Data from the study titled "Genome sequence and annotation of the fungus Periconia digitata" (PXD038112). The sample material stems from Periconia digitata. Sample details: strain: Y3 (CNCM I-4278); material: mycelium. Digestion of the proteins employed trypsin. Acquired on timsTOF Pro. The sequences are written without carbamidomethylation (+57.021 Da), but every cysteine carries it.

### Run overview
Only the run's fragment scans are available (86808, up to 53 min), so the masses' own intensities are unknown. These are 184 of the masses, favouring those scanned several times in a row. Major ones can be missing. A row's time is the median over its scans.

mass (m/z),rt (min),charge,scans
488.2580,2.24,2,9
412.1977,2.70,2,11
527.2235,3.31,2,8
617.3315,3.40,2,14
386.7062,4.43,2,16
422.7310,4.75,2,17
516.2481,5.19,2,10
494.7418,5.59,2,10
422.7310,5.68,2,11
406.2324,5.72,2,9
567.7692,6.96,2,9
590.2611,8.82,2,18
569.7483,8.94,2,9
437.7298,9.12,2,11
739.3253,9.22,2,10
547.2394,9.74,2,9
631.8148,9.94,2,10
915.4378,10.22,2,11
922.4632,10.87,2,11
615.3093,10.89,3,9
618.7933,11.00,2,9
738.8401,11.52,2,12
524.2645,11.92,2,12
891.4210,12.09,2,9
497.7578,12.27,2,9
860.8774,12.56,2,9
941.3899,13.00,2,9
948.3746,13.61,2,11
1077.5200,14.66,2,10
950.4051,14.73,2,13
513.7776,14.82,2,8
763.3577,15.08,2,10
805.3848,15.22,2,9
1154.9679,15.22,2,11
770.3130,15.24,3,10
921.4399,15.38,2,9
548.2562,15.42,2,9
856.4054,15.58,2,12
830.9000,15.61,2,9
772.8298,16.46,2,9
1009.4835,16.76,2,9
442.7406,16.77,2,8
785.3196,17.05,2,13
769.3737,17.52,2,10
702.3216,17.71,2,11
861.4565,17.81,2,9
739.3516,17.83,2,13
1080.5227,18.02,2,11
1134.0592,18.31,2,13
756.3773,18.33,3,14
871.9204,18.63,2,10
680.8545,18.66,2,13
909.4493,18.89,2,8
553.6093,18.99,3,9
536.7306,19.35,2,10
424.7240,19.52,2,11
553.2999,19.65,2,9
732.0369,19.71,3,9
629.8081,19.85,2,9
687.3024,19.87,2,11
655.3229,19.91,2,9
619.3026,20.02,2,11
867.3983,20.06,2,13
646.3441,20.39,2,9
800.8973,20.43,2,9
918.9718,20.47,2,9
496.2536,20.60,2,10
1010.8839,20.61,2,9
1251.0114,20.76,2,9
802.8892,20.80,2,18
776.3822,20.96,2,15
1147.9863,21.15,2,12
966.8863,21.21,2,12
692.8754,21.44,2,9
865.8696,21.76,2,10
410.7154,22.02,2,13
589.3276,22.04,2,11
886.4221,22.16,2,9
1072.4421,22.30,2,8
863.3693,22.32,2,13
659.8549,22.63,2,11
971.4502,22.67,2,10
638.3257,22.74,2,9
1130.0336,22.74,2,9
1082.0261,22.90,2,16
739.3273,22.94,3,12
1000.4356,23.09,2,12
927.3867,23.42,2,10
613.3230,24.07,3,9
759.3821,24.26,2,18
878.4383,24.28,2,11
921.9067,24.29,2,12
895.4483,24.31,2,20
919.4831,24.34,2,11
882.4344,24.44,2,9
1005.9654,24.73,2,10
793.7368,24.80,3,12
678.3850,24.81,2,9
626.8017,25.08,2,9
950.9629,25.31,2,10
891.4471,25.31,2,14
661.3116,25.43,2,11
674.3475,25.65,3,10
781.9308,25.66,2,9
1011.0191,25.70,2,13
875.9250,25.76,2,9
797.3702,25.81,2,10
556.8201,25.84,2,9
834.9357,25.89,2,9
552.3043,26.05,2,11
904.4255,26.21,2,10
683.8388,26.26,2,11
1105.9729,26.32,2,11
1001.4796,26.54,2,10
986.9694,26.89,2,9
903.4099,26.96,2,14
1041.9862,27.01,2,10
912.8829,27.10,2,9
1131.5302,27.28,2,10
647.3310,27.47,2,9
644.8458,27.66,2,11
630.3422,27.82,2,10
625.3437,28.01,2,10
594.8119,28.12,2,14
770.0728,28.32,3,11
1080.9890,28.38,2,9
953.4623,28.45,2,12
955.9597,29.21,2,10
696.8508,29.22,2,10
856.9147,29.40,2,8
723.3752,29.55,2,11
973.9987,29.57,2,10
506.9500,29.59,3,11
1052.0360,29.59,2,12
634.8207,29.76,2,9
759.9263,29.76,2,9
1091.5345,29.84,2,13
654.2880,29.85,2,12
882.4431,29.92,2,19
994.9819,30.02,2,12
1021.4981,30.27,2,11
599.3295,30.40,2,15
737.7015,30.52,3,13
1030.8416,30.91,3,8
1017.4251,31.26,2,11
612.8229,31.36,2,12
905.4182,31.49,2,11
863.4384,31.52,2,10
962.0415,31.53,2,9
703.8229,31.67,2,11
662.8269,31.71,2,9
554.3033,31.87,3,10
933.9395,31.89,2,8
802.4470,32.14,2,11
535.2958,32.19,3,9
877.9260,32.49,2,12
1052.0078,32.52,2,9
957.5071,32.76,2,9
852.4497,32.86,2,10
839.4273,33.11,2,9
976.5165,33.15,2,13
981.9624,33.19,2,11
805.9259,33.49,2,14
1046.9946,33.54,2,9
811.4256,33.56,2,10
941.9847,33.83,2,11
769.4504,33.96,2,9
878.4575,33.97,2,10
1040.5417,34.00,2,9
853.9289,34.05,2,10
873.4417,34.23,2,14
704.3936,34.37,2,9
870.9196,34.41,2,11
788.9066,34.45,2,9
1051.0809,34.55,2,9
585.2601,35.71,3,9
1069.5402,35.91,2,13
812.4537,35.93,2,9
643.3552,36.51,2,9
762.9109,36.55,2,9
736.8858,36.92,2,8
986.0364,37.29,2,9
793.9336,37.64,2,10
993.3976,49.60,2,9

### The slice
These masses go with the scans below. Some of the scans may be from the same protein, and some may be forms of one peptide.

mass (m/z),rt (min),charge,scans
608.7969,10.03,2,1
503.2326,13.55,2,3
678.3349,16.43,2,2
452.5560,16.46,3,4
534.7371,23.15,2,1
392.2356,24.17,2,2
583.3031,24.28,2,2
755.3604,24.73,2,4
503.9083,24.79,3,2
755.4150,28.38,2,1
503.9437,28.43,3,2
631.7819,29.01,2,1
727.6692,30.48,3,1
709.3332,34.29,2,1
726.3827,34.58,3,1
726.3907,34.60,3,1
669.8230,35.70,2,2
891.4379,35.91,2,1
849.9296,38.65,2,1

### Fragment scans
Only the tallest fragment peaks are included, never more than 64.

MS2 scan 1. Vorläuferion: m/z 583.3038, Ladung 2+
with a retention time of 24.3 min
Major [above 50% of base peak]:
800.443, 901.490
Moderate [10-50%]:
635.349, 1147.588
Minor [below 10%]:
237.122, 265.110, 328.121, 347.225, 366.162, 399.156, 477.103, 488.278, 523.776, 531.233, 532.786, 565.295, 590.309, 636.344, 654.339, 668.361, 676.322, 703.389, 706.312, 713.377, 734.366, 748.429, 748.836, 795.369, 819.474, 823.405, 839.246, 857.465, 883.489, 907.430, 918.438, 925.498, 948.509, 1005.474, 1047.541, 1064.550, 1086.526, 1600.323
Putative peptide: TYTPLQDLSK (0.99)
Source protein: 2-oxoglutarate dehydrogenase, mitochondrial (PDIGIT_LOCUS3698, A0A9W4U744)
Ions assigned:
800.443 y7
901.490 y8
703.389 y6
590.309 y5
237.122 a2
366.162 b3
654.339 internal-PLQDLS
347.225 y3
1064.550 y9
523.776 y9-18^2
Likely also present: ESEAIFGGINK (2+, m/z 582.79): y5 488.278, y6 635.349, y7 748.429, y9 948.509

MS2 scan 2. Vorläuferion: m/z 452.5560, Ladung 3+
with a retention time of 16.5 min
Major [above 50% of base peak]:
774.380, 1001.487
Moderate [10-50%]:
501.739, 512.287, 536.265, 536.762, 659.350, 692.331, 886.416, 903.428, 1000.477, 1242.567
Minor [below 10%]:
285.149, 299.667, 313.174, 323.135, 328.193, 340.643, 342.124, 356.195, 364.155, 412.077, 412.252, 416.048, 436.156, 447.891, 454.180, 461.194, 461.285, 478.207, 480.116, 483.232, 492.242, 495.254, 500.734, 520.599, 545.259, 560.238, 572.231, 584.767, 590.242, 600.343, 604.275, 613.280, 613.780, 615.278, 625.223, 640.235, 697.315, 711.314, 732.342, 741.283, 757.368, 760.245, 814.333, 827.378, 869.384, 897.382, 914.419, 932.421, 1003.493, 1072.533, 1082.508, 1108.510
Putative peptide: IGNAPEDFTVHR (0.99)
Source protein: 2-oxoglutarate dehydrogenase, mitochondrial (PDIGIT_LOCUS3698, A0A9W4U744)
Ions assigned:
774.380 y6
903.428 y7
659.350 y5
1000.477 y8
512.287 y4
1242.567 y11
536.265 y9^2
886.416 y7-17
342.124 internal-PED
492.242 y8-17^2
697.315 b7
328.193 a4
757.368 y6-17
500.734 y8^2
356.195 b4
495.254 y4-17
584.767 y10-17^2
590.242 internal-PEDFT
285.149 b3
613.280 y11-17^2

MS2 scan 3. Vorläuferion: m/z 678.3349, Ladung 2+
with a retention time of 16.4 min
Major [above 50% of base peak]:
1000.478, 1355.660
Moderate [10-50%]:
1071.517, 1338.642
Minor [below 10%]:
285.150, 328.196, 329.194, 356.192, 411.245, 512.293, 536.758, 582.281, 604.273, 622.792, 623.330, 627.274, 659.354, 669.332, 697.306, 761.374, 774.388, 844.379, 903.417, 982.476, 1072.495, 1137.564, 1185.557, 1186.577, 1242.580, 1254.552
The same neutral mass as scan 2, at another charge and at about the same time. Shared peaks include scan 2's b4, b7, y4, y5, y6, y7, y8 and y11.
Putative peptide: IGNAPEDFTVHR (0.99)
Source protein: 2-oxoglutarate dehydrogenase, mitochondrial (PDIGIT_LOCUS3698, A0A9W4U744)
Ions assigned:
1355.660 precursor
1000.478 y8
1071.517 y9
1242.580 y11
774.388 y6
659.354 y5
1185.557 y10
285.150 b3
356.192 b4
903.417 y7
982.476 y8-18
512.293 y4
582.281 b6
328.196 a4
844.379 b8
697.306 b7
411.245 y3
669.332 precursor-18^2

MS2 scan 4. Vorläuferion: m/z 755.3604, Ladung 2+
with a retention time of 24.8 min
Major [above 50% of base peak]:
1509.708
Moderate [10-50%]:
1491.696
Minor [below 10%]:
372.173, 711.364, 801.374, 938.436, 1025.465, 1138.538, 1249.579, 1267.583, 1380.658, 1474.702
Putative peptide: ELELSHYNFTEK (0.90)
Source protein: 2-oxoglutarate dehydrogenase, mitochondrial (PDIGIT_LOCUS3698, A0A9W4U744)
Ions assigned:
1509.708 precursor
1025.465 y8
1267.583 y10
938.436 y7
801.374 y6
1138.538 y9
1380.658 y11
1249.579 y10-18
372.173 b3

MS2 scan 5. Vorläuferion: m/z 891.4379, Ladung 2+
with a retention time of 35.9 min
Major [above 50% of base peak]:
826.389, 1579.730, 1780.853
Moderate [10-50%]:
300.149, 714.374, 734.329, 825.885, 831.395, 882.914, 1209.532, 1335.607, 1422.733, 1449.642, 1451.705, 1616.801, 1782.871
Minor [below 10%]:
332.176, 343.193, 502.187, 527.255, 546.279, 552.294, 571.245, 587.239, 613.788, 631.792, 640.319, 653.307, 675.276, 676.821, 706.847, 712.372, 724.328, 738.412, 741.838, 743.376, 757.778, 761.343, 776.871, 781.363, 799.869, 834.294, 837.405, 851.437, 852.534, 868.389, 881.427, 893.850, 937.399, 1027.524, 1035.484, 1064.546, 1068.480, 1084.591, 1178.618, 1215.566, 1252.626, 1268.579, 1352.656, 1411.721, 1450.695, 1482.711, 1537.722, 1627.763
Putative peptide: AIDAPVFHVNGDDVEAL (0.99)
Source protein: 2-oxoglutarate dehydrogenase, mitochondrial (PDIGIT_LOCUS3698, A0A9W4U744)
Ions assigned:
1579.730 b15
882.914 precursor-17^2
825.885 b16^2
1451.705 b14+i
714.374 b7
300.149 b3
1450.695 b14
1482.711 y14
851.437 b8
1064.546 b10
1068.480 y10
781.363 b15-18^2
1215.566 y11
332.176 y3
546.279 y5
552.294 b11-18^2

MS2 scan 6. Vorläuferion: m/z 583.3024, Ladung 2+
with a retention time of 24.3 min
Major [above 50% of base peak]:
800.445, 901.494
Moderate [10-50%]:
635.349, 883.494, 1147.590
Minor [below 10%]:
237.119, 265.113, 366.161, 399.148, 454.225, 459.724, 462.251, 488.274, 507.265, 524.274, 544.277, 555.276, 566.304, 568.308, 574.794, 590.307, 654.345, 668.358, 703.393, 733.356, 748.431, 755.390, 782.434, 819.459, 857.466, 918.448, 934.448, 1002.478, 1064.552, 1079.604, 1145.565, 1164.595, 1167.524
The same precursor as scan 1 and at about the same time. Recurring here: scan 1's b3, y5, y6, y7, y8 and y9.
Putative peptide: TYTPLQDLSK (0.99)
Source protein: 2-oxoglutarate dehydrogenase, mitochondrial (PDIGIT_LOCUS3698, A0A9W4U744)
Ions assigned:
800.445 y7
901.494 y8
366.161 b3
703.393 y6
237.119 a2
265.113 b2
590.307 y5
462.251 y4
1064.552 y9
454.225 internal-PLQD
524.274 y9-17^2
782.434 y7-18
574.794 precursor-17^2
1002.478 b9-17
Likely also present: ESEAIFGGINK (2+, m/z 582.79): y5 488.274, y6 635.349, y7 748.431, y8 819.459

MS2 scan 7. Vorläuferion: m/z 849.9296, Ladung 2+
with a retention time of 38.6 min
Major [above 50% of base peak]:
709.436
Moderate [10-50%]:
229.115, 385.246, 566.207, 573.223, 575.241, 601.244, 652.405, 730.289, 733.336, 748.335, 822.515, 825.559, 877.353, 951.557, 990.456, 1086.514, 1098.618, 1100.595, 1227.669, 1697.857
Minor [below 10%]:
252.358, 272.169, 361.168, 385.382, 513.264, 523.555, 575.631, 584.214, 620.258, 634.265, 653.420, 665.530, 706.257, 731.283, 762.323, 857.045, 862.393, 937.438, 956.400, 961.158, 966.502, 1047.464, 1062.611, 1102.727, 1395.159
Putative peptide: DLDQEFELGPGILPR (0.99)
Source protein: 2-oxoglutarate dehydrogenase, mitochondrial (PDIGIT_LOCUS3698, A0A9W4U744)
Ions assigned:
709.436 y7
822.515 y8
652.405 y6
877.353 b7
1098.618 y10
601.244 b5
730.289 b6-18
1227.669 y11
990.456 b8
951.557 y9
229.115 b2
584.214 b5-17
272.169 y2
1047.464 b9
731.283 b6-17

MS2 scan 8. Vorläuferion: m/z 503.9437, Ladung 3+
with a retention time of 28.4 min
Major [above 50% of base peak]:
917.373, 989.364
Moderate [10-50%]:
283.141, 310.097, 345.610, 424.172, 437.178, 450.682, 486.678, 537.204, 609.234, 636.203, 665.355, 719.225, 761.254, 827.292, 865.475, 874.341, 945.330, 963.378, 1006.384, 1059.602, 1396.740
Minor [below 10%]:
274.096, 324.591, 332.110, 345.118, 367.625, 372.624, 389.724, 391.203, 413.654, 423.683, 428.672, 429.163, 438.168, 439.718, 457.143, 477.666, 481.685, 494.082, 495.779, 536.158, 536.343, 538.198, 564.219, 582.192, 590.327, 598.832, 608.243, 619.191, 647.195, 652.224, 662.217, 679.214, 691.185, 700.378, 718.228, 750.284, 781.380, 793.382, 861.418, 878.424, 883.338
Putative peptide: IAEHPPTLDIYIK (0.90)
Source protein: 2-oxoglutarate dehydrogenase, mitochondrial (PDIGIT_LOCUS3698, A0A9W4U744)
Ions assigned:
1059.602 y9
1396.740 y12
590.327 y10-17^2
598.832 y10^2
536.343 y4

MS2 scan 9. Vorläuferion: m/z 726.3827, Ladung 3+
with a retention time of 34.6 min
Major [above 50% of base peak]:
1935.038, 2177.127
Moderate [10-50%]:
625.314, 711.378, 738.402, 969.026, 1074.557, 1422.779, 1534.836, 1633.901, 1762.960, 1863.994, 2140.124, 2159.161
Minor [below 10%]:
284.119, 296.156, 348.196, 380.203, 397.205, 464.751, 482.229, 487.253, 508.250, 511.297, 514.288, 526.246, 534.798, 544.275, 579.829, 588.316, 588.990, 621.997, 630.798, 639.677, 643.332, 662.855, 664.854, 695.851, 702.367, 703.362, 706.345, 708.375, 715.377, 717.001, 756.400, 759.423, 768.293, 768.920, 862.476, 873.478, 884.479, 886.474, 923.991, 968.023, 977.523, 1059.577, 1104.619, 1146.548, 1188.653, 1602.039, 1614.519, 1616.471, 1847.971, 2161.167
Putative peptide: ELATEVLPHLPTAVEESTLK (0.90)
Source protein: 2-oxoglutarate dehydrogenase, mitochondrial (PDIGIT_LOCUS3698, A0A9W4U744)
Ions assigned:
1935.038 y18
1863.994 y17
1762.960 y16
1534.836 y14
1633.901 y15
711.378 y13^2
1074.557 y10
625.314 b6-18
738.402 b7-18
662.855 y12^2
756.400 b7
923.991 y17-17^2
968.023 y18^2
526.246 b5-18
643.332 b6
977.523 y9
397.205 b4-18
873.478 y16-17^2
706.345 y6
296.156 b3-18
759.423 y14-17^2
702.367 y13-18^2

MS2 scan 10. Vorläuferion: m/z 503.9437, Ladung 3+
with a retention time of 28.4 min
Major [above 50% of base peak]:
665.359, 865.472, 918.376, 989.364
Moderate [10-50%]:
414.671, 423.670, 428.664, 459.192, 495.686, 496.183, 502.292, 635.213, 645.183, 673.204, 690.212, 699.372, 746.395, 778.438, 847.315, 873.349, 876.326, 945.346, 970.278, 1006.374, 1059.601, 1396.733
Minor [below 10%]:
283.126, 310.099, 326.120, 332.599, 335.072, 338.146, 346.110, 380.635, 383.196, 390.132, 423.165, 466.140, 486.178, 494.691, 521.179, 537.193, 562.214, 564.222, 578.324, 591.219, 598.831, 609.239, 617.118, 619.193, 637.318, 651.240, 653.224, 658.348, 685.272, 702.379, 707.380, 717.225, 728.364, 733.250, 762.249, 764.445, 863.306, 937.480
Same precursor as scan 8 and at about the same time. The peaks in common include that scan's y9, y10^2 and y12.
Putative peptide: IAEHPPTLDIYIK (0.90)
Source protein: 2-oxoglutarate dehydrogenase, mitochondrial (PDIGIT_LOCUS3698, A0A9W4U744)
Ions assigned:
1059.601 y9
1396.733 y12
598.831 y10^2
764.445 y6
728.364 b7-18

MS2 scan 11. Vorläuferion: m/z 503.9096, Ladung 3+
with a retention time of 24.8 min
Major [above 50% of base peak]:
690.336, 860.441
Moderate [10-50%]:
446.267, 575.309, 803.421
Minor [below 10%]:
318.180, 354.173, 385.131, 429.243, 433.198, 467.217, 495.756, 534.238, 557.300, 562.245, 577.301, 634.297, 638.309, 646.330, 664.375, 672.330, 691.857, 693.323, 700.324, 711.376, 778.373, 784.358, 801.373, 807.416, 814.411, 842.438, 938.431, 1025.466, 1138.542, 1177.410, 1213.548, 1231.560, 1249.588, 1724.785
Same neutral mass as scan 4, at another charge and at about the same time. Shared peaks include scan 4's y6, y7, y8 and y9.
Putative peptide: ELELSHYNFTEK (0.90)
Source protein: 2-oxoglutarate dehydrogenase, mitochondrial (PDIGIT_LOCUS3698, A0A9W4U744)
Ions assigned:
1138.542 y9
1025.466 y8
1249.588 y10-18
801.373 y6
938.431 y7
634.297 y10^2
638.309 y5
Likely also present: FGIDEGTLR (2+, m/z 504.26): b3 318.180, y4 446.267, b5 562.245, y5 575.309, y6 690.336, y7 803.421, y8 860.441

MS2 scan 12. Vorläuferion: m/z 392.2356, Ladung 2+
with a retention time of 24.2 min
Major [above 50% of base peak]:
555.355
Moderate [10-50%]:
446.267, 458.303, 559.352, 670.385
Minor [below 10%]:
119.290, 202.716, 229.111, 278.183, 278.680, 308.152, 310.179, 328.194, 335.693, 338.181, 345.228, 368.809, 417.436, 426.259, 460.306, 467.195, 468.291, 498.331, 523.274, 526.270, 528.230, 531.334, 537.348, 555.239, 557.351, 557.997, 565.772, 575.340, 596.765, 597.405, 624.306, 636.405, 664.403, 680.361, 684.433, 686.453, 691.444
Putative peptide: IDPLGIR (0.80)
Source protein: 2-oxoglutarate dehydrogenase, mitochondrial (PDIGIT_LOCUS3698, A0A9W4U744), if the peptide is right
Ions assigned:
555.355 y5
458.303 y4
670.385 y6
345.228 y3
328.194 y3-17
335.693 y6^2
278.183 y5^2
308.152 b3-18

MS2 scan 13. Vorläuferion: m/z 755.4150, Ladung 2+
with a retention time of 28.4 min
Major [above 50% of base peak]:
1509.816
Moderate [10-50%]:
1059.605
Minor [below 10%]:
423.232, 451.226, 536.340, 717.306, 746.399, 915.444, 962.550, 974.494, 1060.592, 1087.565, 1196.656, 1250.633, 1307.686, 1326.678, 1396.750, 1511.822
The same neutral mass as scan 8, at another charge and at about the same time. The peaks in common include scan 8's y4, y9 and y12.
Putative peptide: IAEHPPTLDIYIK (0.99)
Source protein: 2-oxoglutarate dehydrogenase, mitochondrial (PDIGIT_LOCUS3698, A0A9W4U744)
Ions assigned:
1509.816 precursor
1059.605 y9
451.226 b4
1196.656 y10
974.494 b9
1087.565 b10
1396.750 y12
423.232 a4
536.340 y4
1250.633 b11
1307.686 y11-18
962.550 y8
746.399 precursor-18^2

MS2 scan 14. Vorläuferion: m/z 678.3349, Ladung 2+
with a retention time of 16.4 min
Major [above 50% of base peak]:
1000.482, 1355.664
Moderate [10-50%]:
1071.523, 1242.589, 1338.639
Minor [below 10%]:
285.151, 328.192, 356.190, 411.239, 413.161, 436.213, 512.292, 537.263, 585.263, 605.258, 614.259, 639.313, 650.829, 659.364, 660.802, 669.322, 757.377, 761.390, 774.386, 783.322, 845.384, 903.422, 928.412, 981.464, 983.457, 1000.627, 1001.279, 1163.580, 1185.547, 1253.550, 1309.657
The same precursor as scan 3 and at about the same time. Shared peaks include that scan's y4, y5, y6, y7, y8, y9, y10 and y11.
Putative peptide: IGNAPEDFTVHR (0.99)
Source protein: 2-oxoglutarate dehydrogenase, mitochondrial (PDIGIT_LOCUS3698, A0A9W4U744)
Ions assigned:
1355.664 precursor
1000.482 y8
1071.523 y9
1242.589 y11
659.364 y5
285.151 b3
903.422 y7
774.386 y6
1185.547 y10
983.457 y8-17
356.190 b4
669.322 precursor-18^2
512.292 y4
411.239 y3
757.377 y6-17
436.213 b5-17
928.412 b9-17

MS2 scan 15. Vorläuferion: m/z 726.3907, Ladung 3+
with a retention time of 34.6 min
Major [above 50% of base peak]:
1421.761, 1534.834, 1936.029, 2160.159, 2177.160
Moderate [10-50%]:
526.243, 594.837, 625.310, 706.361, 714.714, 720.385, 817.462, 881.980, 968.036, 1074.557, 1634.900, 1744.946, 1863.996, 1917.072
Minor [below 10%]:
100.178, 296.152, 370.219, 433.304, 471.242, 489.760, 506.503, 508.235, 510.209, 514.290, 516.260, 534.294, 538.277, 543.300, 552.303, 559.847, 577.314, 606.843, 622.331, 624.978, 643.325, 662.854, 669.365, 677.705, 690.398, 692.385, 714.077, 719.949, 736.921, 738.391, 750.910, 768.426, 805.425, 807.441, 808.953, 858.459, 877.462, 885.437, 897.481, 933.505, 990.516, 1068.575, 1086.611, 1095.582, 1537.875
The same precursor as scan 9 and at about the same time. The peaks in common include scan 9's b6, y6, y10, y12^2, y14, y17 and y18^2.
Putative peptide: ELATEVLPHLPTAVEESTLK (0.99)
Source protein: 2-oxoglutarate dehydrogenase, mitochondrial (PDIGIT_LOCUS3698, A0A9W4U744)
Ions assigned:
1534.834 y14
1421.761 y13
2177.160 precursor
1863.996 y17
817.462 y15^2
1744.946 y16-18
881.980 y16^2
1074.557 y10
968.036 y18^2
720.385 precursor-18^3
625.310 b6-18
706.361 y6
526.243 b5-18
738.391 b7-18
552.303 b10^2
577.314 y5
662.854 y12^2
808.953 y15-17^2
543.300 b10-18^2
643.325 b6
858.459 y8-18
805.425 y7
990.516 b9

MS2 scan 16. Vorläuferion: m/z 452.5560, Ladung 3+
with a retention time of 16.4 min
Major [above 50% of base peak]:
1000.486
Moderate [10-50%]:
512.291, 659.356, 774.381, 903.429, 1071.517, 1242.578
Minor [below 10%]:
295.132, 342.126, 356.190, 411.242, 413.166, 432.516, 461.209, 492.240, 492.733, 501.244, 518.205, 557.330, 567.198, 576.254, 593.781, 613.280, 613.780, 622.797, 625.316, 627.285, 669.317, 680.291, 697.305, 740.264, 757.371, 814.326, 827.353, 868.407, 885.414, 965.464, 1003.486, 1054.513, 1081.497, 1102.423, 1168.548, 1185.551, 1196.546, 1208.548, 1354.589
The same precursor as scan 2 and at about the same time. Shared peaks include that scan's b4, b7, y4, y5, y6, y7, y8 and y11.
Putative peptide: IGNAPEDFTVHR (0.99)
Source protein: 2-oxoglutarate dehydrogenase, mitochondrial (PDIGIT_LOCUS3698, A0A9W4U744)
Ions assigned:
1000.486 y8
1071.517 y9
774.381 y6
1242.578 y11
903.429 y7
659.356 y5
512.291 y4
885.414 y7-18
1185.551 y10
411.242 y3
613.280 y11-17^2
697.305 b7
1168.548 y10-17
342.126 internal-PED
680.291 b7-17
827.353 b8-17
413.166 internal-APED
356.190 b4
669.317 a7

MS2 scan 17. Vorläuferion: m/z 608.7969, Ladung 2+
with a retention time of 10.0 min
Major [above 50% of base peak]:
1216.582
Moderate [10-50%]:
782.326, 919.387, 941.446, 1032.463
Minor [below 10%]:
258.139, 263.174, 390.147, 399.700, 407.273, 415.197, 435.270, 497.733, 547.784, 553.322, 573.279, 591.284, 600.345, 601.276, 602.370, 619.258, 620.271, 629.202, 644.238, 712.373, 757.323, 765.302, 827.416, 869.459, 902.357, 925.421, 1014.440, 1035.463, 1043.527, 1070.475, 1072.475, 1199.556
Putative peptide: AILHYNNDEK (0.99)
Source protein: 2-oxoglutarate dehydrogenase, mitochondrial (PDIGIT_LOCUS3698, A0A9W4U744)
Ions assigned:
1216.582 precursor
919.387 y7
782.326 y6
1032.463 y8
941.446 b8
407.273 a4
619.258 y5
1014.440 y8-18
573.279 y9^2
435.270 b4
1070.475 b9
765.302 y6-17
712.373 b6
902.357 y7-17
258.139 y2-18

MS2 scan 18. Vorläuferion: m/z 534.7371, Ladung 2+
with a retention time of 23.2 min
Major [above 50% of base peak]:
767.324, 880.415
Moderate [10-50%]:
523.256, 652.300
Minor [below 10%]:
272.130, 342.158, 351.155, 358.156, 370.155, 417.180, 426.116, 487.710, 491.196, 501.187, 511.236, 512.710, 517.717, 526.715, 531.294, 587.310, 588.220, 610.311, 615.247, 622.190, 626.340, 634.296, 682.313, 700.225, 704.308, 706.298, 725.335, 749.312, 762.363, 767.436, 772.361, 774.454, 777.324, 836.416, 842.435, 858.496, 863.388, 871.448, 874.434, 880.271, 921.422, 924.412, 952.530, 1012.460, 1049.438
Putative peptide: GMLDESFNR (0.99)
Source protein: 2-oxoglutarate dehydrogenase, mitochondrial (PDIGIT_LOCUS3698, A0A9W4U744)
Ions assigned:
767.324 y6
880.415 y7
652.300 y5
523.256 y4
749.312 y6-18
863.388 y7-17
634.296 y5-18
358.156 internal-LDE
272.130 y2-17
615.247 b6-18
417.180 b4

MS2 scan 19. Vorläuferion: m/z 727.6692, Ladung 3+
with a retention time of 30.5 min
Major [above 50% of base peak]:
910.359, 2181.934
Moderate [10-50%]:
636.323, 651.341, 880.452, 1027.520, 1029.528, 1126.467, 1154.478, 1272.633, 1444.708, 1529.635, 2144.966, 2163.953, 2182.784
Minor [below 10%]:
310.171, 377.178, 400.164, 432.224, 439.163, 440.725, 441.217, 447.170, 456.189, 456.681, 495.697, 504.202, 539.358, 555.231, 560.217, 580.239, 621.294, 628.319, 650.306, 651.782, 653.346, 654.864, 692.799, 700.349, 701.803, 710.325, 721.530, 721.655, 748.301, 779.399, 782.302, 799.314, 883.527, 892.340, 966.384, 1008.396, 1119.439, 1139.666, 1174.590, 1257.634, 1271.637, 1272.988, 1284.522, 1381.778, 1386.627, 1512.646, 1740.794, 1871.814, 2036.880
Putative peptide: QGHNETDQPFFTQPLMYK (0.99)
Source protein: 2-oxoglutarate dehydrogenase, mitochondrial (PDIGIT_LOCUS3698, A0A9W4U744)
Ions assigned:
910.359 b8
651.341 y5
1154.478 b10
636.323 y10^2
880.452 y7
1027.520 y8
779.399 y6
692.799 b12-18^2
701.803 b12^2
721.655 precursor-18^3
782.302 b7
1174.590 y9
1740.794 b15
1271.637 y10
1871.814 b16
1284.522 b11-17
441.217 y3
892.340 b8-18
504.202 b9^2
310.171 y2
495.697 b9-17^2
1512.646 b13-18
700.349 y11^2
440.725 y7^2
447.170 b8-17^2
621.294 internal-PFFTQ
432.224 y7-17^2
377.178 internal-FTQ

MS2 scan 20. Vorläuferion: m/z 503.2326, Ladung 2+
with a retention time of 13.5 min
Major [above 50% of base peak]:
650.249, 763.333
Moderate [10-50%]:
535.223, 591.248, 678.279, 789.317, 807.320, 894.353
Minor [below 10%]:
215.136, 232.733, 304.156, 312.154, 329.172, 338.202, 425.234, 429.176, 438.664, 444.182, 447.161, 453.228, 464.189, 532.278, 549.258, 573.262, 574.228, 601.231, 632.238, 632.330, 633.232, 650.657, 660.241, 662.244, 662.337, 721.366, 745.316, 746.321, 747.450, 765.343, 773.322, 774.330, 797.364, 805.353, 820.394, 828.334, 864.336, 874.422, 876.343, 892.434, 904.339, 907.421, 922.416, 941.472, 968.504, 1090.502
Putative peptide: EIIDACER (0.99)
Source protein: 2-oxoglutarate dehydrogenase, mitochondrial (PDIGIT_LOCUS3698, A0A9W4U744)
Ions assigned:
763.333 y6
650.249 y5
535.223 y4
464.189 y3
632.238 y5-18
215.136 a2
304.156 y2
745.316 y6-18
338.202 b3-18
453.228 b4-18
447.161 y3-17

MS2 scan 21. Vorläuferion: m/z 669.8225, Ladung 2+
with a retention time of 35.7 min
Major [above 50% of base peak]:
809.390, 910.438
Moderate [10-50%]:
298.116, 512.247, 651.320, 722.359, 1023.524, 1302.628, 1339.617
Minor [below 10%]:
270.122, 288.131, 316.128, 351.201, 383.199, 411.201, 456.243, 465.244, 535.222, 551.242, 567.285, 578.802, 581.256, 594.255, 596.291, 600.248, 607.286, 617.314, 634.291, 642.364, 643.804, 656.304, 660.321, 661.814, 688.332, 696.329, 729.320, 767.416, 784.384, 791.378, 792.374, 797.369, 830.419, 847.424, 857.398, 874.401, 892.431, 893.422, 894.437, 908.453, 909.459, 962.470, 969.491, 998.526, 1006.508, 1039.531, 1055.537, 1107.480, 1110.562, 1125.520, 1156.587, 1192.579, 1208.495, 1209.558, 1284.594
Putative peptide: EWLTSAWNGFK (0.99)
Source protein: 2-oxoglutarate dehydrogenase, mitochondrial (PDIGIT_LOCUS3698, A0A9W4U744)
Ions assigned:
910.438 y8
809.390 y7
1023.524 y9
651.320 y5
722.359 y6
512.247 b4-18
298.116 b2-18
288.131 a2
316.128 b2
411.201 b3-18
465.244 y4
351.201 y3
1192.579 y10-17
634.291 y5-17
688.332 b6
791.378 y7-18
892.431 y8-18
874.401 b7

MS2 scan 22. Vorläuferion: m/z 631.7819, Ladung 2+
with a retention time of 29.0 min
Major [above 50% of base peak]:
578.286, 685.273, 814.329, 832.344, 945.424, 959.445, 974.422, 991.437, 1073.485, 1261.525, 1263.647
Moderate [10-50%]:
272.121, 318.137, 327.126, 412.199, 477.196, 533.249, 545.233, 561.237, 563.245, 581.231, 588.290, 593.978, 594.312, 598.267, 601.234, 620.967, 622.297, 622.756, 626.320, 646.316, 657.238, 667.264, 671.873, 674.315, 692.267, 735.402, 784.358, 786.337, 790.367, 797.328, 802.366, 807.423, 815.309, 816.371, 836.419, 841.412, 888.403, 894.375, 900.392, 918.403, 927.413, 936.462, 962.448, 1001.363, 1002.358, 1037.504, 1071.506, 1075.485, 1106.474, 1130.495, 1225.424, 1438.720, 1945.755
Putative peptide: GVDPNDSFLQGN (0.99)
Source protein: 2-oxoglutarate dehydrogenase, mitochondrial (PDIGIT_LOCUS3698, A0A9W4U744)
Ions assigned:
945.424 b9
685.273 b7
832.344 b8
991.437 y9
974.422 y9-17
1073.485 b10
814.329 b8-18
578.286 y5
318.137 y3
927.413 b9-18
667.264 b7-18
327.126 internal-DPN
272.121 b3
894.375 y8
1106.474 y10
815.309 b8-17
1130.495 b11

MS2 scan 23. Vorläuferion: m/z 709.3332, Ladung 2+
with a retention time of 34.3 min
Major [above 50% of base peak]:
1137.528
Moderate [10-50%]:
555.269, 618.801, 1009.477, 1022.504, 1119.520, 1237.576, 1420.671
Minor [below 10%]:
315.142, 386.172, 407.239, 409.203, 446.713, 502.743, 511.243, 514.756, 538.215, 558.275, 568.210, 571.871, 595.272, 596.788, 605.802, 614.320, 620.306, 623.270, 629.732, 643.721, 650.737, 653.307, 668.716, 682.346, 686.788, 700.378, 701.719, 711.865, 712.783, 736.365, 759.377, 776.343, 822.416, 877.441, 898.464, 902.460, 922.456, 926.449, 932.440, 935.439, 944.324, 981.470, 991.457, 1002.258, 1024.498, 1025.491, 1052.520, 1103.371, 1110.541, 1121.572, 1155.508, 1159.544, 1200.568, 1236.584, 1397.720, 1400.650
Putative peptide: DPSSVHISWQVY (0.50)
Source protein: 2-oxoglutarate dehydrogenase, mitochondrial (PDIGIT_LOCUS3698, A0A9W4U744), if the peptide is right
Ions assigned:
1137.528 b10
1009.477 b9
618.801 b11^2
1119.520 b10-18
1236.584 b11
991.457 b9-18
736.365 b7
623.270 b6
981.470 a9
409.203 y3
315.142 internal-WQ

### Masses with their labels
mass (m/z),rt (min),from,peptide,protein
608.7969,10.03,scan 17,AILHYNNDEK,"2-oxoglutarate dehydrogenase, mitochondrial (A0A9W4U744)"
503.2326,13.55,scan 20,EIIDACER,"2-oxoglutarate dehydrogenase, mitochondrial (A0A9W4U744)"
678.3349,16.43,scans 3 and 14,IGNAPEDFTVHR,"2-oxoglutarate dehydrogenase, mitochondrial (A0A9W4U744)"
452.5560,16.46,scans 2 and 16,IGNAPEDFTVHR,"2-oxoglutarate dehydrogenase, mitochondrial (A0A9W4U744)"
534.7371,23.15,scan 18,GMLDESFNR,"2-oxoglutarate dehydrogenase, mitochondrial (A0A9W4U744)"
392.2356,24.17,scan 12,IDPLGIR (uncertain),"2-oxoglutarate dehydrogenase, mitochondrial (A0A9W4U744), if the peptide is right"
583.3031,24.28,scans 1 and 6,TYTPLQDLSK,"2-oxoglutarate dehydrogenase, mitochondrial (A0A9W4U744)"
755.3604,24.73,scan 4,ELELSHYNFTEK,"2-oxoglutarate dehydrogenase, mitochondrial (A0A9W4U744)"
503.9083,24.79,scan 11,ELELSHYNFTEK,"2-oxoglutarate dehydrogenase, mitochondrial (A0A9W4U744)"
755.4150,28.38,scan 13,IAEHPPTLDIYIK,"2-oxoglutarate dehydrogenase, mitochondrial (A0A9W4U744)"
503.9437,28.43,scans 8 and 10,IAEHPPTLDIYIK,"2-oxoglutarate dehydrogenase, mitochondrial (A0A9W4U744)"
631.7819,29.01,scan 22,GVDPNDSFLQGN,"2-oxoglutarate dehydrogenase, mitochondrial (A0A9W4U744)"
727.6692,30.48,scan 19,QGHNETDQPFFTQPLMYK,"2-oxoglutarate dehydrogenase, mitochondrial (A0A9W4U744)"
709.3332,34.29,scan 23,DPSSVHISWQVY (uncertain),"2-oxoglutarate dehydrogenase, mitochondrial (A0A9W4U744), if the peptide is right"
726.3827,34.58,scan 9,ELATEVLPHLPTAVEESTLK,"2-oxoglutarate dehydrogenase, mitochondrial (A0A9W4U744)"
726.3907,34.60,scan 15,ELATEVLPHLPTAVEESTLK,"2-oxoglutarate dehydrogenase, mitochondrial (A0A9W4U744)"
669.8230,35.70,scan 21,EWLTSAWNGFK,"2-oxoglutarate dehydrogenase, mitochondrial (A0A9W4U744)"
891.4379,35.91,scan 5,AIDAPVFHVNGDDVEAL,"2-oxoglutarate dehydrogenase, mitochondrial (A0A9W4U744)"
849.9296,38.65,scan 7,DLDQEFELGPGILPR,"2-oxoglutarate dehydrogenase, mitochondrial (A0A9W4U744)"

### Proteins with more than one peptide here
- Scans 1, 2, 3, 4, 5, 6, 7, 8, 9, 10, 11, 13, 14, 15, 16, 17, 18, 19, 20, 21 and 22: 13 peptides of 2-oxoglutarate dehydrogenase, mitochondrial (PDIGIT_LOCUS3698, A0A9W4U744). These scans cover residues 65-76, 191-217, 230-237, 414-423, 492-508, 536-553, 555-567, 589-597, 607-617, 621-640, 646-657 and 723-732 of its 1053 residues. Scans 12 and 23 may belong here too.